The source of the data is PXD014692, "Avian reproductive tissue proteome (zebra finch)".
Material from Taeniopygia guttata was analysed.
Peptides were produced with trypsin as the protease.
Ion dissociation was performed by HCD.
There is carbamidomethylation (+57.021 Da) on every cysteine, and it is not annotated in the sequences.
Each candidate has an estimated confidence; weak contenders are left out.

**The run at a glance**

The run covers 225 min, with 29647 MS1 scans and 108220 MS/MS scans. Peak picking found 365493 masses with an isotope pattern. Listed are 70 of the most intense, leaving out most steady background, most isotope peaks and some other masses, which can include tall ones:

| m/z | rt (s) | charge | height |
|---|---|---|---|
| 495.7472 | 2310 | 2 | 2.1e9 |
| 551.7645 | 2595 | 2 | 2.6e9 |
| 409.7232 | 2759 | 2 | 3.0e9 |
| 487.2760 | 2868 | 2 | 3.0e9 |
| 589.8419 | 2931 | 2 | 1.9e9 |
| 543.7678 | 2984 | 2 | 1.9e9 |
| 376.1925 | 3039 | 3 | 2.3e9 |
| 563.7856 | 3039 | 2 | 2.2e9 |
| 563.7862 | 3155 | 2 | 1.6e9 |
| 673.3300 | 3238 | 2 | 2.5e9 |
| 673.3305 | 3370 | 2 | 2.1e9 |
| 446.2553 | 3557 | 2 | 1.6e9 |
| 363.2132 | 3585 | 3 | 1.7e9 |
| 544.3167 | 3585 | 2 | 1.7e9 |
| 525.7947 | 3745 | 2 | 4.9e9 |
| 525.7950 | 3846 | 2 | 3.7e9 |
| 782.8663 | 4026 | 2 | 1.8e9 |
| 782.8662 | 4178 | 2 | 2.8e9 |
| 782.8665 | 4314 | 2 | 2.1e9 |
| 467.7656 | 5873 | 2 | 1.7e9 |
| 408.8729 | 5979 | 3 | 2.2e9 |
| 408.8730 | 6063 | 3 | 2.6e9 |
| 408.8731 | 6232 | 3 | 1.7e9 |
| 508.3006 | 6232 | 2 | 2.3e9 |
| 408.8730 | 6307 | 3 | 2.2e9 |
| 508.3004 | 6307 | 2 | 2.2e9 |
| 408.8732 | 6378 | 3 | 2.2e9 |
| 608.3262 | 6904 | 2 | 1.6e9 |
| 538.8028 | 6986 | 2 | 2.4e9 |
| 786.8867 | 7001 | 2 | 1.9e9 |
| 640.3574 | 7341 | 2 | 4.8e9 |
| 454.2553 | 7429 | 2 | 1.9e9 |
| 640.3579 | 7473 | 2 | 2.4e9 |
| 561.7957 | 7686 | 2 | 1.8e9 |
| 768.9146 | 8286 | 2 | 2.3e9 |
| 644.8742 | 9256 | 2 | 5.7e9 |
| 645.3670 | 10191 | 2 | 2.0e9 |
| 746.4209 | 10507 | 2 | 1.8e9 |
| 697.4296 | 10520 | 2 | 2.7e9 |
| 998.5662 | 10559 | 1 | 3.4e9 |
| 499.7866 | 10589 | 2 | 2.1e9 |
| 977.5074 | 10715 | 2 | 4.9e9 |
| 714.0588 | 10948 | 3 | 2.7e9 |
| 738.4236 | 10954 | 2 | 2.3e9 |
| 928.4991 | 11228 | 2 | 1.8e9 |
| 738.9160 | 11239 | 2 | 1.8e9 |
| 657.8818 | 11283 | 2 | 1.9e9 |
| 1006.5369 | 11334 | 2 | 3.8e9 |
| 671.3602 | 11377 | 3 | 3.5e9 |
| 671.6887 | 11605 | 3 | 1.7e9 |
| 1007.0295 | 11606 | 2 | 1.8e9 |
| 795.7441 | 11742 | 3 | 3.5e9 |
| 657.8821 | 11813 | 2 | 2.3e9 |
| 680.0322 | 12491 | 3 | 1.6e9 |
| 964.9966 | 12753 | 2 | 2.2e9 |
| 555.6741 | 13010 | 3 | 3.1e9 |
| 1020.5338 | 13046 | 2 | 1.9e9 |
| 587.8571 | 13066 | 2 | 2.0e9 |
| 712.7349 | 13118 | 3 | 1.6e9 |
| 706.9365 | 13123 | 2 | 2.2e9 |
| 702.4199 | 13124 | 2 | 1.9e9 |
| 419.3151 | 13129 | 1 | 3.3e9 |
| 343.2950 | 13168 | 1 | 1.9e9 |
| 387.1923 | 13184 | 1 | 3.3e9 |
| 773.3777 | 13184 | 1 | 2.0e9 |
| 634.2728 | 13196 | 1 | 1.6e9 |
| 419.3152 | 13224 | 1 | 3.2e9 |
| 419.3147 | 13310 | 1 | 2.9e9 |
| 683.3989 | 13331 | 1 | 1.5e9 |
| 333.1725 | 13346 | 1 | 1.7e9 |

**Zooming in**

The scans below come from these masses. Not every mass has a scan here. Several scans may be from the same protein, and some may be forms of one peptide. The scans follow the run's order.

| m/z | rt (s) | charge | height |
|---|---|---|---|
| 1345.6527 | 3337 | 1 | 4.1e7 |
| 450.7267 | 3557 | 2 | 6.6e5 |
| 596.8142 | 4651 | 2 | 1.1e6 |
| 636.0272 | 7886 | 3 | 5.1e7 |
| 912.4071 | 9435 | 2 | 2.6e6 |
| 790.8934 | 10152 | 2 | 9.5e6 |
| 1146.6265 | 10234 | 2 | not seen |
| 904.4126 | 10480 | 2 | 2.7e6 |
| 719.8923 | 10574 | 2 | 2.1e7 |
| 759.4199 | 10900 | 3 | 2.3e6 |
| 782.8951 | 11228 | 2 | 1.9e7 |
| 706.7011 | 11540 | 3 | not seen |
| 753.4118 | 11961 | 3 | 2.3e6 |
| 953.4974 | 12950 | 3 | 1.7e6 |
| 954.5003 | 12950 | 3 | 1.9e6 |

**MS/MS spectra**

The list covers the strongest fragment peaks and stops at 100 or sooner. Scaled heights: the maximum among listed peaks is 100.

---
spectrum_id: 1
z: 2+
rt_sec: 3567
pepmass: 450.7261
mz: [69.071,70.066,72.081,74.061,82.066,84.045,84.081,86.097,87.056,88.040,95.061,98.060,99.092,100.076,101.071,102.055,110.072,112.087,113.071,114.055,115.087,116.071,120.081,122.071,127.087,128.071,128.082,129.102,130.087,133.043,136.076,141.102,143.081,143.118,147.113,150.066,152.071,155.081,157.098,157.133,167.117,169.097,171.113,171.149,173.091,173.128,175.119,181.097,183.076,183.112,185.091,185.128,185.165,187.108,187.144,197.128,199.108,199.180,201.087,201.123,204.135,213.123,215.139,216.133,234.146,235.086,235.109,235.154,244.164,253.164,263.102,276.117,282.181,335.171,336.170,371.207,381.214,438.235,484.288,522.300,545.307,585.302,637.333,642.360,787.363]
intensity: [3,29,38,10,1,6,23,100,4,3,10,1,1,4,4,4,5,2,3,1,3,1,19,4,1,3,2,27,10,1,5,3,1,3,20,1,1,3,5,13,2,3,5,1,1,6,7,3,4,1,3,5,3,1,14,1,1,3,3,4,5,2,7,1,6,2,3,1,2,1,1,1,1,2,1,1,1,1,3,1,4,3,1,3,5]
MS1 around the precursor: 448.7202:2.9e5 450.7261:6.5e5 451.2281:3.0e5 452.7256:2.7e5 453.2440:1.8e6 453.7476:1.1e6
Sequences that fit:
* ISDFGFSK, 0.50
* LSDFGFSK, 0.50
Peak identities under the best match:
m/z 86.10: immonium L/I
m/z 129.10: y(1)-H2O
m/z 84.08: immonium K-NH3
m/z 147.11: y(1)
m/z 120.08: immonium F
m/z 130.09: y(1)-NH3
m/z 173.13: a(2)
m/z 234.15: y(2)
m/z 787.36: y(7)
m/z 201.12: b(2)
m/z 88.04: immonium D
m/z 585.30: y(5)
m/z 438.24: y(4)
m/z 216.13: y(2)-H2O
m/z 381.21: y(3)
m/z 183.11: b(2)-H2O

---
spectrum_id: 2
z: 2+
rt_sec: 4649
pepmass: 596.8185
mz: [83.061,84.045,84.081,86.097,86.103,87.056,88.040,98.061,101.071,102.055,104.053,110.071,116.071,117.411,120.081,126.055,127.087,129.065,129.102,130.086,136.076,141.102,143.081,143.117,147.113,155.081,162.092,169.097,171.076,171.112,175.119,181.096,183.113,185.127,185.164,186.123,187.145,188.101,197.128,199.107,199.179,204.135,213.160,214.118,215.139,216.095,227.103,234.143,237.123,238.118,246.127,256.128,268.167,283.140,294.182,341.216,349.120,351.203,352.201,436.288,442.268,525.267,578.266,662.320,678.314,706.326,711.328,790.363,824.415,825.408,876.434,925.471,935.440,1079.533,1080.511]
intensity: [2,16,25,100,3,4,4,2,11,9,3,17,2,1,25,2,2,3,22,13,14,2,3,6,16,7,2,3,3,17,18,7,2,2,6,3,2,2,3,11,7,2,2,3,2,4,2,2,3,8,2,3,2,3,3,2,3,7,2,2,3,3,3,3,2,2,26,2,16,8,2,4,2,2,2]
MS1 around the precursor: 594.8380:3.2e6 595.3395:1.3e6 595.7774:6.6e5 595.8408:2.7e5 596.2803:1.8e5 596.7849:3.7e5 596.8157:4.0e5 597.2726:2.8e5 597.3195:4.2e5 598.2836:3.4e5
Sequences that fit:
* LGPTLGEGSFSK, 0.90
Peak identities:
m/z 86.10: immonium L/I
m/z 711.33: y(7)
m/z 84.08: immonium K-NH3
m/z 120.08: immonium F
m/z 129.10: y(1)-H2O
m/z 171.11: b(2)
m/z 147.11: y(1)
m/z 824.42: y(8)
m/z 84.05: immonium E-H2O
m/z 130.09: y(1)-NH3
m/z 199.11: int(PT)
m/z 102.06: immonium E
m/z 238.12: int(GPT-H2O)
m/z 351.20: b(4)-H2O
m/z 181.10: int(PT-H2O)
m/z 155.08: int(GP)
m/z 143.12: a(2)
m/z 925.47: y(9)
m/z 256.13: int(GPT)
m/z 525.27: y(5)
m/z 197.13: int(TL-H2O)
m/z 215.14: int(TL)
m/z 127.09: int(GP-CO)
m/z 1079.53: y(11)
m/z 187.15: int(TL-CO)
m/z 268.17: b(3)
m/z 234.14: y(2)

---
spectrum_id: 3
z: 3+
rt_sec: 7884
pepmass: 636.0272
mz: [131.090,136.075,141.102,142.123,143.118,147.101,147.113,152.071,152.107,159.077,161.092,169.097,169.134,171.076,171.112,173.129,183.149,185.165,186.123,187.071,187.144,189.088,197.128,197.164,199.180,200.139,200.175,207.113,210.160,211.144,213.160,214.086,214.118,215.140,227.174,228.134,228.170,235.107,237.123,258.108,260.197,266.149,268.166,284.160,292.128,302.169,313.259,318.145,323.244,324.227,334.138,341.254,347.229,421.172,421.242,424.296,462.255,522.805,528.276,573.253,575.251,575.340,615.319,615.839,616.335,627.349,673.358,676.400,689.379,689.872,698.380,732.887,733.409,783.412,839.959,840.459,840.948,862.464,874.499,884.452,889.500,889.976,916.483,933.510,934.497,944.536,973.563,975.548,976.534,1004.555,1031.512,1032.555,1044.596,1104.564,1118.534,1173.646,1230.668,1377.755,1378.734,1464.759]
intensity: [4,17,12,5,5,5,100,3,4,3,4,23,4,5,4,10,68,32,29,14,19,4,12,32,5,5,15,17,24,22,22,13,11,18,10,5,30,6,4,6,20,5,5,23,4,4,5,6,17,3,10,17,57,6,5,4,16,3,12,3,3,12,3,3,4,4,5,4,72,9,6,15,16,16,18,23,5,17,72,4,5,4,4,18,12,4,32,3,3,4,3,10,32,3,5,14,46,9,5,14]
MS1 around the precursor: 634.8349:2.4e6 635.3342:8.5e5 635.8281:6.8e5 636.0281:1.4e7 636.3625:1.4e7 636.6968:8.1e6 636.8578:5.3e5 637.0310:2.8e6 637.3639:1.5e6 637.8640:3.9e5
Sequences that fit:
* KVIQFVSGNALICETVK, 0.80
* something else, 0.20
Peak identities:
m/z 147.11: y(1)
m/z 347.23: y(3)
m/z 973.56: b(9)
m/z 1044.60: b(10)
m/z 228.17: b(2)
m/z 210.16: b(2)-H2O
m/z 840.46: y(15) 2+ isotope
m/z 211.14: b(2)-NH3
m/z 933.51: y(8)
m/z 839.96: y(15) 2+
m/z 341.25: b(3)
m/z 862.46: y(7)
m/z 323.24: b(3)-H2O
m/z 783.41: y(14) 2+
m/z 200.18: a(2)
m/z 313.26: a(3)
m/z 916.48: y(8)-NH3
m/z 324.23: b(3)-NH3
m/z 1104.56: y(10)
m/z 522.81: b(10) 2+

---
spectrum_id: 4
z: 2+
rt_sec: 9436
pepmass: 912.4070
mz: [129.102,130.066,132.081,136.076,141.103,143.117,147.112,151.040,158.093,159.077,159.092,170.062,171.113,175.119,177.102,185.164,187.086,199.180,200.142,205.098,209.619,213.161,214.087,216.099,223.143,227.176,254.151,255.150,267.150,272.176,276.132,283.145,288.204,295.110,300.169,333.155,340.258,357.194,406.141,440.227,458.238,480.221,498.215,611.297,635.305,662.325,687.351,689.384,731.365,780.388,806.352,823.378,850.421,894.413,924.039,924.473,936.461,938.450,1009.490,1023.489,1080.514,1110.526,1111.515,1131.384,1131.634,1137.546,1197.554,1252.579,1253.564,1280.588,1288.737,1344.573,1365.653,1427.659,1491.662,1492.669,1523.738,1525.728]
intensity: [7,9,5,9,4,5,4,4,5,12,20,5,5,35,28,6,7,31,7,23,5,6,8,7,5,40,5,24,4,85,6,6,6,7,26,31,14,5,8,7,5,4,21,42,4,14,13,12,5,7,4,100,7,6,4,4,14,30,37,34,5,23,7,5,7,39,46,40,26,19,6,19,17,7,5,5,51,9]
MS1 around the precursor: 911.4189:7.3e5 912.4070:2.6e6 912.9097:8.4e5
Sequences that fit:
* GFQFM[+15.9949]SSSLPDICYR, 0.99
Peak identities:
m/z 823.38: y(6)
m/z 1197.55: y(10)
m/z 611.30: y(4)
m/z 175.12: y(1)
m/z 1023.49: y(8)
m/z 333.16: b(3)
m/z 177.10: a(2)
m/z 1110.53: y(9)
m/z 205.10: b(2)
m/z 498.22: y(3)
m/z 1280.59: y(11)-CH4SO
m/z 936.46: y(7)
m/z 136.08: immonium Y
m/z 187.09: b(2)-H2O
m/z 1427.66: y(12)-CH4SO
m/z 1492.67: y(12) isotope
m/z 1491.66: y(12)
m/z 158.09: y(1)-NH3
m/z 480.22: b(4)
m/z 806.35: y(6)-NH3

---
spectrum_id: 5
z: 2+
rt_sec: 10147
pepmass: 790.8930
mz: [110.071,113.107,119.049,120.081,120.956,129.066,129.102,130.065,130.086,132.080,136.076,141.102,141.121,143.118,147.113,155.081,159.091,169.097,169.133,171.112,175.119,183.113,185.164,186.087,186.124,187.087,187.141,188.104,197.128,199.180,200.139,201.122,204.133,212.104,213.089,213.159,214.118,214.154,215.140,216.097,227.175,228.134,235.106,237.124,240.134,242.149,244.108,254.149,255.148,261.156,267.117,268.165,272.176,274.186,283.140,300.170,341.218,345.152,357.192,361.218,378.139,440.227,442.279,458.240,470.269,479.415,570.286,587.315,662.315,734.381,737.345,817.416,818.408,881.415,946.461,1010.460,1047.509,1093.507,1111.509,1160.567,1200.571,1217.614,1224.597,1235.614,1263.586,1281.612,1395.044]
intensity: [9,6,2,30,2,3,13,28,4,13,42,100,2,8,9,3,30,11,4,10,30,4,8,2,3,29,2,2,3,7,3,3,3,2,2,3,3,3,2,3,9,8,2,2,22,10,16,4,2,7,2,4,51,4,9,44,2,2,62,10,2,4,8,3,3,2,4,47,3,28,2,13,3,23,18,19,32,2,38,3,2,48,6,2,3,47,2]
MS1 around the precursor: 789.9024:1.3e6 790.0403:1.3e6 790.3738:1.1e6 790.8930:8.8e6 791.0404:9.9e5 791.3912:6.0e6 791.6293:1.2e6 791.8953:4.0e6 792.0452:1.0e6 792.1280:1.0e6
Sequences that fit:
* LWGLTEM[+15.9949]FPESVR, 0.99
Peak identities:
m/z 357.19: b(3)
m/z 272.18: a(2)
m/z 1217.61: y(11)-CH4SO
m/z 1281.61: y(11)
m/z 587.32: y(5)
m/z 300.17: b(2)
m/z 1111.51: y(9)
m/z 1047.51: y(9)-CH4SO
m/z 120.08: immonium F
m/z 175.12: y(1)
m/z 159.09: immonium W
m/z 734.38: y(6)
m/z 881.42: y(7)
m/z 1010.46: y(8)
m/z 946.46: y(8)-CH4SO
m/z 244.11: int(WG)
m/z 817.42: y(7)-CH4SO
m/z 171.11: int(GL)
m/z 361.22: y(3)
m/z 143.12: int(GL-CO)
m/z 1224.60: y(10)
m/z 274.19: y(2)
m/z 570.29: y(5)-NH3
m/z 458.24: int(WGLT)
m/z 197.13: int(LT-H2O)
m/z 215.14: int(LT)

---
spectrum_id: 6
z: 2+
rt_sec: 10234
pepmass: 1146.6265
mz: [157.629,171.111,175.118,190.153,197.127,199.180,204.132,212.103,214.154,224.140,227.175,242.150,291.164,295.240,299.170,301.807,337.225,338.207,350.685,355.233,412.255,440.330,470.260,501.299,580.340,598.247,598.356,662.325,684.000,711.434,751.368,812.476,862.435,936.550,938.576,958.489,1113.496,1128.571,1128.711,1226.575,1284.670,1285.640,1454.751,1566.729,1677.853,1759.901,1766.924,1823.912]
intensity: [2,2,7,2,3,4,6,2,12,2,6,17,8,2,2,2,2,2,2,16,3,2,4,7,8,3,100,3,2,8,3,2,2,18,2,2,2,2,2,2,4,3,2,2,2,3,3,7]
Sequences that fit:
* QILLGPNTGLSGGM[+15.9949]PGALPPLSGK as its M+1 isotope, 0.98
Peak identities:
m/z 598.36: y(6)
m/z 936.55: y(10)
m/z 242.15: b(2)
m/z 355.23: b(3)
m/z 214.15: a(2)
m/z 580.34: y(6)-H2O
m/z 711.43: y(7)
m/z 291.16: y(3)
m/z 501.30: y(5)
m/z 1823.91: y(20)
m/z 227.18: int(IL)
m/z 204.13: y(2)
m/z 1284.67: y(14)
m/z 199.18: int(IL-CO)
m/z 1766.92: y(19)
m/z 337.23: b(3)-H2O
m/z 212.10: int(PN)
m/z 338.21: b(3)-NH3
m/z 171.11: int(LG)
m/z 224.14: b(2)-H2O
m/z 1454.75: y(16)

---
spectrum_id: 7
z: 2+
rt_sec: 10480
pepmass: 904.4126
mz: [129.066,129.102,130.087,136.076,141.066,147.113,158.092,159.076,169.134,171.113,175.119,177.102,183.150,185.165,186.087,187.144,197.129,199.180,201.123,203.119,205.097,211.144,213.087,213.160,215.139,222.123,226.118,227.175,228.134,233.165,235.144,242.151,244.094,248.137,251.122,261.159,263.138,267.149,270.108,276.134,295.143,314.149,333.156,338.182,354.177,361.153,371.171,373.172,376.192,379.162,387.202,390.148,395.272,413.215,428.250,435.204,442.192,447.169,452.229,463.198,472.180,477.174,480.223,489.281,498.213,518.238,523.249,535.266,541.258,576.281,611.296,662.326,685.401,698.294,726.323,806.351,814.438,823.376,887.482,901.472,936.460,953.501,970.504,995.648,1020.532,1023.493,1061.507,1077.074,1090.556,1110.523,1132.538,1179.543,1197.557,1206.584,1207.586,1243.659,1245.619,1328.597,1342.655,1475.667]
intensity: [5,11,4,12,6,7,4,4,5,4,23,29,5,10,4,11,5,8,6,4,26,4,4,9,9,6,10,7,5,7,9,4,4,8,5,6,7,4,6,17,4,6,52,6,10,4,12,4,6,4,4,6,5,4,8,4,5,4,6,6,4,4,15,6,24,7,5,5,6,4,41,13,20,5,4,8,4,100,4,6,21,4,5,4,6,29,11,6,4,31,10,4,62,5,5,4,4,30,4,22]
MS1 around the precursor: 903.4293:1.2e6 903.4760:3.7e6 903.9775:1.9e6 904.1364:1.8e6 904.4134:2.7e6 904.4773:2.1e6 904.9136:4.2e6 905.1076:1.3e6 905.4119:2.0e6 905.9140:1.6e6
Against scan 4, the neutral mass is about 15.99 Da lighter. Recurring here: scan 4's y(1), y(3), y(4), y(6), y(7), y(8), y(9) and y(10). Shifted by that mass: scan 4's y(12) to 1475.67.
Sequences that fit:
* GFQFMSSSLPDICYR, 0.99
Peak identities:
m/z 823.38: y(6)
m/z 1197.56: y(10)
m/z 333.16: b(3)
m/z 611.30: y(4)
m/z 1110.52: y(9)
m/z 1328.60: y(11)
m/z 1023.49: y(8)
m/z 177.10: a(2)
m/z 205.10: b(2)
m/z 498.21: y(3)
m/z 175.12: y(1)
m/z 1475.67: y(12)
m/z 936.46: y(7)
m/z 276.13: int(FQ)
m/z 480.22: b(4)
m/z 136.08: immonium Y
m/z 248.14: int(FQ-CO)
m/z 806.35: y(6)-NH3
m/z 338.18: y(2)
m/z 201.12: int(SL)
m/z 452.23: a(4)
m/z 463.20: b(4)-NH3
m/z 698.29: b(6)
m/z 183.15: int(LP-CO)
m/z 726.32: y(5)
m/z 158.09: y(1)-NH3
m/z 211.14: int(LP)
m/z 213.09: int(PD)
m/z 1179.54: y(10)-H2O

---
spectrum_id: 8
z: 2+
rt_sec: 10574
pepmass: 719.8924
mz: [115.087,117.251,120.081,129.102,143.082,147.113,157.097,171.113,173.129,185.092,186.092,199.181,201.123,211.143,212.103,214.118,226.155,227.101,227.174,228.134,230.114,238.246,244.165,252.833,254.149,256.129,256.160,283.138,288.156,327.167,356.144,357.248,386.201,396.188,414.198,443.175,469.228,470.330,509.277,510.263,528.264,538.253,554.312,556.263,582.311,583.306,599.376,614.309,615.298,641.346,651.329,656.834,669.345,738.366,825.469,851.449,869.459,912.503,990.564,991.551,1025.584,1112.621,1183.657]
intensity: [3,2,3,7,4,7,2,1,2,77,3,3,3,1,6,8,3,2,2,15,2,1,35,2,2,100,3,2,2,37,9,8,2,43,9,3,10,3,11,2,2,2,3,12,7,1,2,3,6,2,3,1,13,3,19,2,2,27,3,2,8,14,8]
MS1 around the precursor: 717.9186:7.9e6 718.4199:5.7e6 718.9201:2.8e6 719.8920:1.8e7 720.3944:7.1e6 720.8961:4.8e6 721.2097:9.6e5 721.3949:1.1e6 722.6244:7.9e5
Sequences that fit:
* [+42.0106]-AAAASLSPEELLPK, 0.99
Peak identities:
m/z 256.13: b(3)
m/z 185.09: b(2)
m/z 396.19: b(5)-H2O
m/z 327.17: b(4)
m/z 244.17: y(2)
m/z 912.50: y(8)
m/z 825.47: y(7)
m/z 228.13: a(3)
m/z 1112.62: y(10)
m/z 469.23: int(PEEL)
m/z 414.20: b(5)
m/z 356.14: int(PEE)
m/z 357.25: y(3)
m/z 1183.66: y(11)
m/z 214.12: int(AAA)
m/z 1025.58: y(9)
m/z 129.10: y(1)-H2O
m/z 147.11: y(1)
m/z 582.31: int(PEELL)
m/z 212.10: int(AAS-H2O)
m/z 143.08: int(AA)
m/z 226.16: y(2)-H2O
m/z 115.09: int(AA-CO)
m/z 199.18: int(LL-CO)
m/z 443.18: int(SPEE)
m/z 201.12: int(SL)
m/z 470.33: y(4)
m/z 614.31: b(7)
m/z 230.11: int(AAS)
m/z 227.10: int(PE)
m/z 227.17: int(LL)
m/z 288.16: int(SLS)
m/z 173.13: int(SL-CO)
m/z 386.20: a(5)
m/z 157.10: a(2)
m/z 599.38: y(5)
m/z 211.14: int(LP)

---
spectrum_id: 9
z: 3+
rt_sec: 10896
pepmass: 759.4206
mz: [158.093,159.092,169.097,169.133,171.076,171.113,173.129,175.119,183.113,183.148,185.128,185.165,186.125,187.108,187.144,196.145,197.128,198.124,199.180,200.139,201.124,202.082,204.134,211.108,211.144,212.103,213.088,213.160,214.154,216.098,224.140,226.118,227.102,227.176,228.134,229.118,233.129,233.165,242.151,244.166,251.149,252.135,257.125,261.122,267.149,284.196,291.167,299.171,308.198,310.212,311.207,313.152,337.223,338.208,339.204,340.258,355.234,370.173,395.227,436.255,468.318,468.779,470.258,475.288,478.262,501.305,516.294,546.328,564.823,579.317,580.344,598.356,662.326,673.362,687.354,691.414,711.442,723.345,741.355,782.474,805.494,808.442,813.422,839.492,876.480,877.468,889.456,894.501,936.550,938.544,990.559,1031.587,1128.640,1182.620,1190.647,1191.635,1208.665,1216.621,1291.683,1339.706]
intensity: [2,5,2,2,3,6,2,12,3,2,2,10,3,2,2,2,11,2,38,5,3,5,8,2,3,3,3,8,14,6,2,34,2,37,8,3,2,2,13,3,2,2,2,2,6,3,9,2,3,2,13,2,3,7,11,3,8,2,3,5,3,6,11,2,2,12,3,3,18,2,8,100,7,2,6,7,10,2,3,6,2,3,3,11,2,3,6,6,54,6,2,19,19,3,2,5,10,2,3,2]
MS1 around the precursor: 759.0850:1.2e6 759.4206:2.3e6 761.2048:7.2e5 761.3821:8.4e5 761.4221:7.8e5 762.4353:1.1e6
Sequences that fit:
* QILLGPNTGLSGGMPGALPPLSGK as its M+1 isotope, 0.99
Peak identities:
m/z 598.36: y(6)
m/z 936.55: y(10)
m/z 199.18: int(IL-CO)
m/z 227.18: int(IL)
m/z 226.12: int(PGA)
m/z 214.15: a(2)
m/z 242.15: b(2)
m/z 501.31: y(5)
m/z 339.20: int(PGAL)
m/z 839.49: y(9)
m/z 711.44: y(7)
m/z 1208.67: b(13)
m/z 291.17: y(3)
m/z 204.13: y(2)
m/z 355.23: b(3)
m/z 580.34: y(6)-H2O
m/z 338.21: b(3)-NH3
m/z 171.11: int(LG)
m/z 894.50: b(9)
m/z 468.78: y(10) 2+
m/z 216.10: int(NT)
m/z 782.47: y(8)
m/z 202.08: int(SGG)
m/z 1191.64: b(13)-NH3
m/z 436.26: int(PGALP)
m/z 308.20: int(LPP)
m/z 186.13: y(2)-H2O
m/z 201.12: int(LS)
m/z 183.11: int(LS-H2O)
m/z 395.23: int(PPLS)
m/z 877.47: b(9)-NH3
m/z 212.10: int(PN)
m/z 340.26: int(ILL)
m/z 337.22: b(3)-H2O
m/z 468.32: b(4)
m/z 284.20: int(LLG)
m/z 211.14: int(LP)
m/z 173.13: int(LS-CO)
m/z 313.15: int(PNT)
m/z 187.11: y(2)-NH3
m/z 1190.65: b(13)-H2O
m/z 183.15: int(LP-CO)
m/z 990.56: b(10)-NH3
m/z 224.14: b(2)-H2O
m/z 1339.71: b(14)
m/z 370.17: int(GPNT)
m/z 185.13: int(AL)

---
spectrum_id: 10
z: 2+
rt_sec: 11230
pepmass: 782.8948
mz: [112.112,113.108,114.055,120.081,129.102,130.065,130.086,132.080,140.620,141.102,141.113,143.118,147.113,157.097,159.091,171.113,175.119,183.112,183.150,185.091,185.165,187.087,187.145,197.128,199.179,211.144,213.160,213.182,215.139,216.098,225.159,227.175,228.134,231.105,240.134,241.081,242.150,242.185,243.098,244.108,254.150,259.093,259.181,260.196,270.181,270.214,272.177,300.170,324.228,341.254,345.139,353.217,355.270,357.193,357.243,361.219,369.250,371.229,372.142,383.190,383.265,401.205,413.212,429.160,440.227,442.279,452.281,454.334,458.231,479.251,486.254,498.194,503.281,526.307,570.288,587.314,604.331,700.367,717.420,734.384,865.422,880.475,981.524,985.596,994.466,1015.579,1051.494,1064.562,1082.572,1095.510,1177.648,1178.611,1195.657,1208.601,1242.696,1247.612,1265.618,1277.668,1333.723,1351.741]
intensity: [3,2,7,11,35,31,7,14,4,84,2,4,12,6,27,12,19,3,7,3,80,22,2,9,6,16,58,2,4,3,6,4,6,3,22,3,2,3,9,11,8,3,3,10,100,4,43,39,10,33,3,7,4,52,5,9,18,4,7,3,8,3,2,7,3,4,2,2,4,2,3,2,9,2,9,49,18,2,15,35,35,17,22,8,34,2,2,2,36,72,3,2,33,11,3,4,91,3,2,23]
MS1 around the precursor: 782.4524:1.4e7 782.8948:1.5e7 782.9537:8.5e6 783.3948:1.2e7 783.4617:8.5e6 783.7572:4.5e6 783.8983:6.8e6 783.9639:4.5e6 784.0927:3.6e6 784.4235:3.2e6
Relative to scan 5, the neutral mass is about 16.00 Da lighter. The peaks in common include scan 5's b(2), b(3), y(1), y(3), y(5) and y(6). Moved by the same mass: that scan's y(7) to 865.42, y(8) to 994.47, y(9) to 1095.51, y(10) to 1208.60, y(11) to 1265.62.
Sequences that fit:
* LWGLTEMFPESVR, 0.99
Peak identities:
m/z 1265.62: y(11)
m/z 1095.51: y(9)
m/z 357.19: b(3)
m/z 587.31: y(5)
m/z 272.18: a(2)
m/z 300.17: b(2)
m/z 865.42: y(7)
m/z 734.38: y(6)
m/z 994.47: y(8)
m/z 159.09: immonium W
m/z 175.12: y(1)
m/z 1208.60: y(10)
m/z 120.08: immonium F
m/z 361.22: y(3)
m/z 570.29: y(5)-NH3
m/z 1247.61: y(11)-H2O
m/z 401.21: int(GLTE)
m/z 700.37: b(6)
Further peaks fit a co-eluting peptide: VLGVLTTYLTNELK, charge 2, m/z 782.45; its peaks: y(1) 147.11, b(2) 213.16, y(2) 260.20, b(3) 270.18, b(4) 369.25, y(4) 503.28, y(5) 604.33, y(7) 880.48, y(8) 981.52, y(9) 1082.57, y(10) 1195.66, y(12) 1351.74

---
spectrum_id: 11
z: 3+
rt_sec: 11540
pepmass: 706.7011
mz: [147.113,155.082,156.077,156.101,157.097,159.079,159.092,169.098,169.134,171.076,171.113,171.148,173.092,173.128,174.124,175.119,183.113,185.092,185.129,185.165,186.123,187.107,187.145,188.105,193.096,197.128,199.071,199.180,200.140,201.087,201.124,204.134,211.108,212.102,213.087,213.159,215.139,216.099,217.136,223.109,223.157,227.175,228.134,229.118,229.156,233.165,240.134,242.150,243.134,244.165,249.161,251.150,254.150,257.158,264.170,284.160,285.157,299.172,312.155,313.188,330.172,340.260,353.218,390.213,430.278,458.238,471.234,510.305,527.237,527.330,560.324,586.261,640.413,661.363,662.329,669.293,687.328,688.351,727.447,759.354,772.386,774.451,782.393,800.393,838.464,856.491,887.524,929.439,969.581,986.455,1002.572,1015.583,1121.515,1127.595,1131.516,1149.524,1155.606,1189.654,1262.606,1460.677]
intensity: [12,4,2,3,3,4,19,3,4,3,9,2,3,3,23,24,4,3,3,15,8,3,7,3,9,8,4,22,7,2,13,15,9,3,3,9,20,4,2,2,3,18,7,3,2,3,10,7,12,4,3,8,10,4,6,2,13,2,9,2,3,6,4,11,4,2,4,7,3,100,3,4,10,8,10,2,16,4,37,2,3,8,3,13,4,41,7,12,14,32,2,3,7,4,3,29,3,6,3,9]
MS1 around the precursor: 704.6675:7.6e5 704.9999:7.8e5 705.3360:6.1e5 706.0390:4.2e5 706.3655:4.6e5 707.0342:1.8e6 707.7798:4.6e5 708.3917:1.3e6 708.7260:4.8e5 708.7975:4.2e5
Sequences that fit:
* HLGYDTLEGYLESIPGVVR, 0.99
Peak identities:
m/z 527.33: y(5)
m/z 856.49: y(8)
m/z 727.45: y(7)
m/z 986.46: b(9)
m/z 1149.52: b(10)
m/z 175.12: y(1)
m/z 215.14: int(TL)
m/z 687.33: b(12)-H2O 2+
m/z 969.58: y(9)
m/z 800.39: b(7)
m/z 201.12: int(SI)
m/z 243.13: int(LE)
m/z 929.44: b(8)
m/z 640.41: y(6)
m/z 254.15: int(PGV)
m/z 171.11: int(LG)
m/z 1460.68: b(13)-H2O
m/z 251.15: b(2)
m/z 197.13: int(TL-H2O)
m/z 510.31: y(5)-NH3
m/z 187.15: int(TL-CO)
m/z 1189.65: y(11)
m/z 264.17: y(5) 2+
m/z 353.22: int(PGVV)
m/z 586.26: b(5)
m/z 155.08: int(PG)
m/z 183.11: int(SI-H2O)
m/z 471.23: b(4)
m/z 430.28: y(4)
m/z 257.16: y(2)-NH3
m/z 173.13: int(SI-CO)
m/z 1262.61: b(11)
m/z 782.39: b(7)-H2O
m/z 157.10: int(GV)
m/z 1131.52: b(10)-H2O
m/z 223.16: a(2)
m/z 669.29: b(6)-H2O

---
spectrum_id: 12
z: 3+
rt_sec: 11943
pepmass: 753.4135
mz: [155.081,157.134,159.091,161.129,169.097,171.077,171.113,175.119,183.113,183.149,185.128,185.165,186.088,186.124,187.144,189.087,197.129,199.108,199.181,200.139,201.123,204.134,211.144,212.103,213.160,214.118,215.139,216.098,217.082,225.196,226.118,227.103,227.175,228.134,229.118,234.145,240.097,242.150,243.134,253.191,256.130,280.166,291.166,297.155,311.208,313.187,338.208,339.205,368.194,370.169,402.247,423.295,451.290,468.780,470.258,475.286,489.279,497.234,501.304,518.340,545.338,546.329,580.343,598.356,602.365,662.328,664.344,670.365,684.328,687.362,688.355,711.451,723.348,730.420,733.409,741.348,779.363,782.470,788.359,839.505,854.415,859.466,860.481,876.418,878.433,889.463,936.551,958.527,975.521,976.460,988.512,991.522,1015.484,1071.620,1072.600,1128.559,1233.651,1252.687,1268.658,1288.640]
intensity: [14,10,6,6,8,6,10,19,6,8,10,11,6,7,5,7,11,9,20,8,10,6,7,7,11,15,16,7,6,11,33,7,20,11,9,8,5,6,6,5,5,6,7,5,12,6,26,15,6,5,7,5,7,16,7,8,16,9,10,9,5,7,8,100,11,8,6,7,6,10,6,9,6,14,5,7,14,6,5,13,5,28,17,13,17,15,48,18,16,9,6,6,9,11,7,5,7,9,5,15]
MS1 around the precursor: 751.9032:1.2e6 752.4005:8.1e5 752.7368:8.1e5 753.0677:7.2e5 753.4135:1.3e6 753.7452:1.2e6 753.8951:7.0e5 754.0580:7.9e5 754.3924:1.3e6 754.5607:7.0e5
Sequences that fit:
* [-17.0265]-QILLGPNTGLSGGMPGALPPLSGK, 0.90
Peak identities:
m/z 598.36: y(6)
m/z 936.55: y(10)
m/z 226.12: int(PGA)
m/z 859.47: b(9)-H2O
m/z 338.21: b(3)
m/z 468.78: y(10) 2+
m/z 339.21: int(PGAL)
m/z 839.51: y(9)
m/z 197.13: a(2)
m/z 501.30: y(5)
m/z 580.34: y(6)-H2O
m/z 291.17: y(3)
m/z 186.12: y(2)-H2O
m/z 451.29: b(4)
m/z 204.13: y(2)
m/z 242.15: y(5)-H2O 2+
m/z 782.47: y(8)
m/z 423.30: a(4)
m/z 1268.66: y(14)

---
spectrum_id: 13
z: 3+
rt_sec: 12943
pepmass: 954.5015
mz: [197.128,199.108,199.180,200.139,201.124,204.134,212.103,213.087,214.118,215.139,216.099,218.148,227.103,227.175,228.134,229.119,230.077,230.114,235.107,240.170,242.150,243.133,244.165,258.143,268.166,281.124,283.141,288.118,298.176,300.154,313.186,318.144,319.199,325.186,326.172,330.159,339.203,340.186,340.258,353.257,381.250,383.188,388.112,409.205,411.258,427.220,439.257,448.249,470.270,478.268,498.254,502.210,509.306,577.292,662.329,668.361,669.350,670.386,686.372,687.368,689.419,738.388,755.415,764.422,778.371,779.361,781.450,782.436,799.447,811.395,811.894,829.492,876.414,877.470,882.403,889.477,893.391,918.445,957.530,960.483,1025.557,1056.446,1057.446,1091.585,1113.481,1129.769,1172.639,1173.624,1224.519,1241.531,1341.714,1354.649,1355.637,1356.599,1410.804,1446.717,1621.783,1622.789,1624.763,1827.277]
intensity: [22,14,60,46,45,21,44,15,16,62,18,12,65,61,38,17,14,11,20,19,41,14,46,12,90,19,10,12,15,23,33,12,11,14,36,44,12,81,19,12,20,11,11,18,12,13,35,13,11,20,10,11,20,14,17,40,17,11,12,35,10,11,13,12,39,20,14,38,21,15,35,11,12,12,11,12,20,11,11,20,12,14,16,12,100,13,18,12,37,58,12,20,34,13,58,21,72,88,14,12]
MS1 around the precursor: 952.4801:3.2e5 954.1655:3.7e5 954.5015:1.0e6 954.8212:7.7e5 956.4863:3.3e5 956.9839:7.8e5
Sequences that fit:
* ETLTQLLPEIVPGLIQGYDNSESSVR as its M+3 isotope, 0.90
Peak identities:
m/z 1113.48: y(10)
m/z 268.17: int(PGL)
m/z 1622.79: y(15) isotope
m/z 340.19: int(LPE)
m/z 1621.78: y(15)
m/z 1241.53: y(11)
m/z 668.36: b(6)-H2O
m/z 778.37: y(7)
m/z 782.44: b(7)-NH3
m/z 1224.52: y(11)-NH3
m/z 326.17: b(3)-H2O
m/z 439.26: int(PEIV)
m/z 811.89: y(15) 2+ isotope
m/z 799.45: b(7)
m/z 381.25: int(PGLI)
m/z 893.39: y(8)
m/z 1354.65: y(12)
m/z 509.31: int(PGLIQ)
m/z 669.35: b(6)-NH3
m/z 1057.45: y(9) isotope
m/z 213.09: b(2)-H2O
m/z 811.40: y(15) 2+
m/z 1056.45: y(9)
m/z 577.29: y(5)
m/z 781.45: b(7)-H2O
m/z 448.25: y(4)
m/z 427.22: b(4)-H2O
m/z 686.37: b(6)
m/z 1025.56: b(9)

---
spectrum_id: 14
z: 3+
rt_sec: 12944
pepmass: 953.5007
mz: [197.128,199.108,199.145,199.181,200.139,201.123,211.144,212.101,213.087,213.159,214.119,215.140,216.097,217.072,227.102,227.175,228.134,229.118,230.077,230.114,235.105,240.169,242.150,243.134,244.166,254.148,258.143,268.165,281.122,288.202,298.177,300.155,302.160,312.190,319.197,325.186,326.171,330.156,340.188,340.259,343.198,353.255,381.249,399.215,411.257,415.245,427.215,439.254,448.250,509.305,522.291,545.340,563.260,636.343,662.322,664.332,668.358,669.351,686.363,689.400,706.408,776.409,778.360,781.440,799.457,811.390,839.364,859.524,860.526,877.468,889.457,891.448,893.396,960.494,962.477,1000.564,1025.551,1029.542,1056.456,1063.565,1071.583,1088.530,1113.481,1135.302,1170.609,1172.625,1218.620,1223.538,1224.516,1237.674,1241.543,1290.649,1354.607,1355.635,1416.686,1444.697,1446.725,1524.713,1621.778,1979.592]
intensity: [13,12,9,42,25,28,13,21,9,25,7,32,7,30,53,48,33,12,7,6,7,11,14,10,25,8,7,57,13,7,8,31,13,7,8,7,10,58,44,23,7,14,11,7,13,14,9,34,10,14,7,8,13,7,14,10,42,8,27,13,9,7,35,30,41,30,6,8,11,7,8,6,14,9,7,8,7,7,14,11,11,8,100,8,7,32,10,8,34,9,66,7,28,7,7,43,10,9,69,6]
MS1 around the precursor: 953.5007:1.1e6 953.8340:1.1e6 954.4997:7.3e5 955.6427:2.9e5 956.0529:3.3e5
Sequences that fit:
* ETLTQLLPEIVPGLIQGYDNSESSVR, 0.99
Peak identities:
m/z 1113.48: y(10)
m/z 1621.78: y(15)
m/z 1241.54: y(11)
m/z 268.17: int(PGL)
m/z 340.19: int(LPE)
m/z 668.36: b(6)-H2O
m/z 799.46: b(7)
m/z 778.36: y(7)
m/z 439.25: int(PEIV)
m/z 1224.52: y(11)-NH3
m/z 811.39: y(15) 2+
m/z 781.44: b(7)-H2O
m/z 1354.61: y(12)
m/z 686.36: b(6)
m/z 1056.46: y(9)
m/z 509.31: int(PGLIQ)
m/z 893.40: y(8)
m/z 381.25: int(PGLI)
m/z 326.17: b(3)-H2O
m/z 664.33: y(6)
m/z 448.25: y(4)
m/z 213.09: b(2)-H2O
m/z 427.22: b(4)-H2O
m/z 1524.71: y(14)
m/z 254.15: int(VPG)
m/z 669.35: b(6)-NH3
m/z 1223.54: y(11)-H2O
m/z 343.20: int(LTQ)
m/z 325.19: int(LTQ-H2O)
m/z 1025.55: b(9)

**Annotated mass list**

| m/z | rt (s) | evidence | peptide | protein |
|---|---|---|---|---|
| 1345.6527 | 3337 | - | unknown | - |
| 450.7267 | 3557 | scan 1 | ISDFGFSK (I or L uncertain) | non-specific serine/threonine protein kinase (H0ZKC7) |
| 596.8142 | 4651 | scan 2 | LGPTLGEGSFSK | non-specific serine/threonine protein kinase (H0ZKC7) |
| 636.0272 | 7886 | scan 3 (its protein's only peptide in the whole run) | KVIQFVSGNALICETVK (uncertain) | SMC1B, if the peptide is right (rests on one peptide) |
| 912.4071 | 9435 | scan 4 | GFQFM[+15.9949]SSSLPDICYR | CNBP |
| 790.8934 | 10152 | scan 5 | LWGLTEM[+15.9949]FPESVR | TOMM22 |
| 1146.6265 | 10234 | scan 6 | QILLGPNTGLSGGM[+15.9949]PGALPPLSGK as its M+1 isotope | TOMM22 |
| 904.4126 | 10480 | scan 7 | GFQFMSSSLPDICYR | CNBP |
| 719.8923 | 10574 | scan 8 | [+42.0106]-AAAASLSPEELLPK | TOMM22 |
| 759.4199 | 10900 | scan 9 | QILLGPNTGLSGGMPGALPPLSGK as its M+1 isotope | TOMM22 |
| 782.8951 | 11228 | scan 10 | LWGLTEMFPESVR | TOMM22 |
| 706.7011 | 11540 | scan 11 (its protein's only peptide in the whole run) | HLGYDTLEGYLESIPGVVR | TDRD7 (rests on one peptide) |
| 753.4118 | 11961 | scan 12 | [-17.0265]-QILLGPNTGLSGGMPGALPPLSGK | TOMM22 |
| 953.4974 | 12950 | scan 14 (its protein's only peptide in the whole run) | ETLTQLLPEIVPGLIQGYDNSESSVR | CLASP2 (rests on one peptide) |
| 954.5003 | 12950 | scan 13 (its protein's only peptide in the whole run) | ETLTQLLPEIVPGLIQGYDNSESSVR as its M+3 isotope | CLASP2 (rests on one peptide) |

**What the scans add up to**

- Scans 1 and 2: 2 peptides of non-specific serine/threonine protein kinase (LOC105759428, H0ZKC7). These scans cover residues 43-54 and 182-189 of its 302 residues.
- Scans 5, 6, 8, 9, 10 and 12: 3 peptides of Mitochondrial import receptor subunit TOM22 homolog (TOMM22, A0A674HEG1). These scans cover residues 2-15, 46-58 and 113-136 of its 137 residues.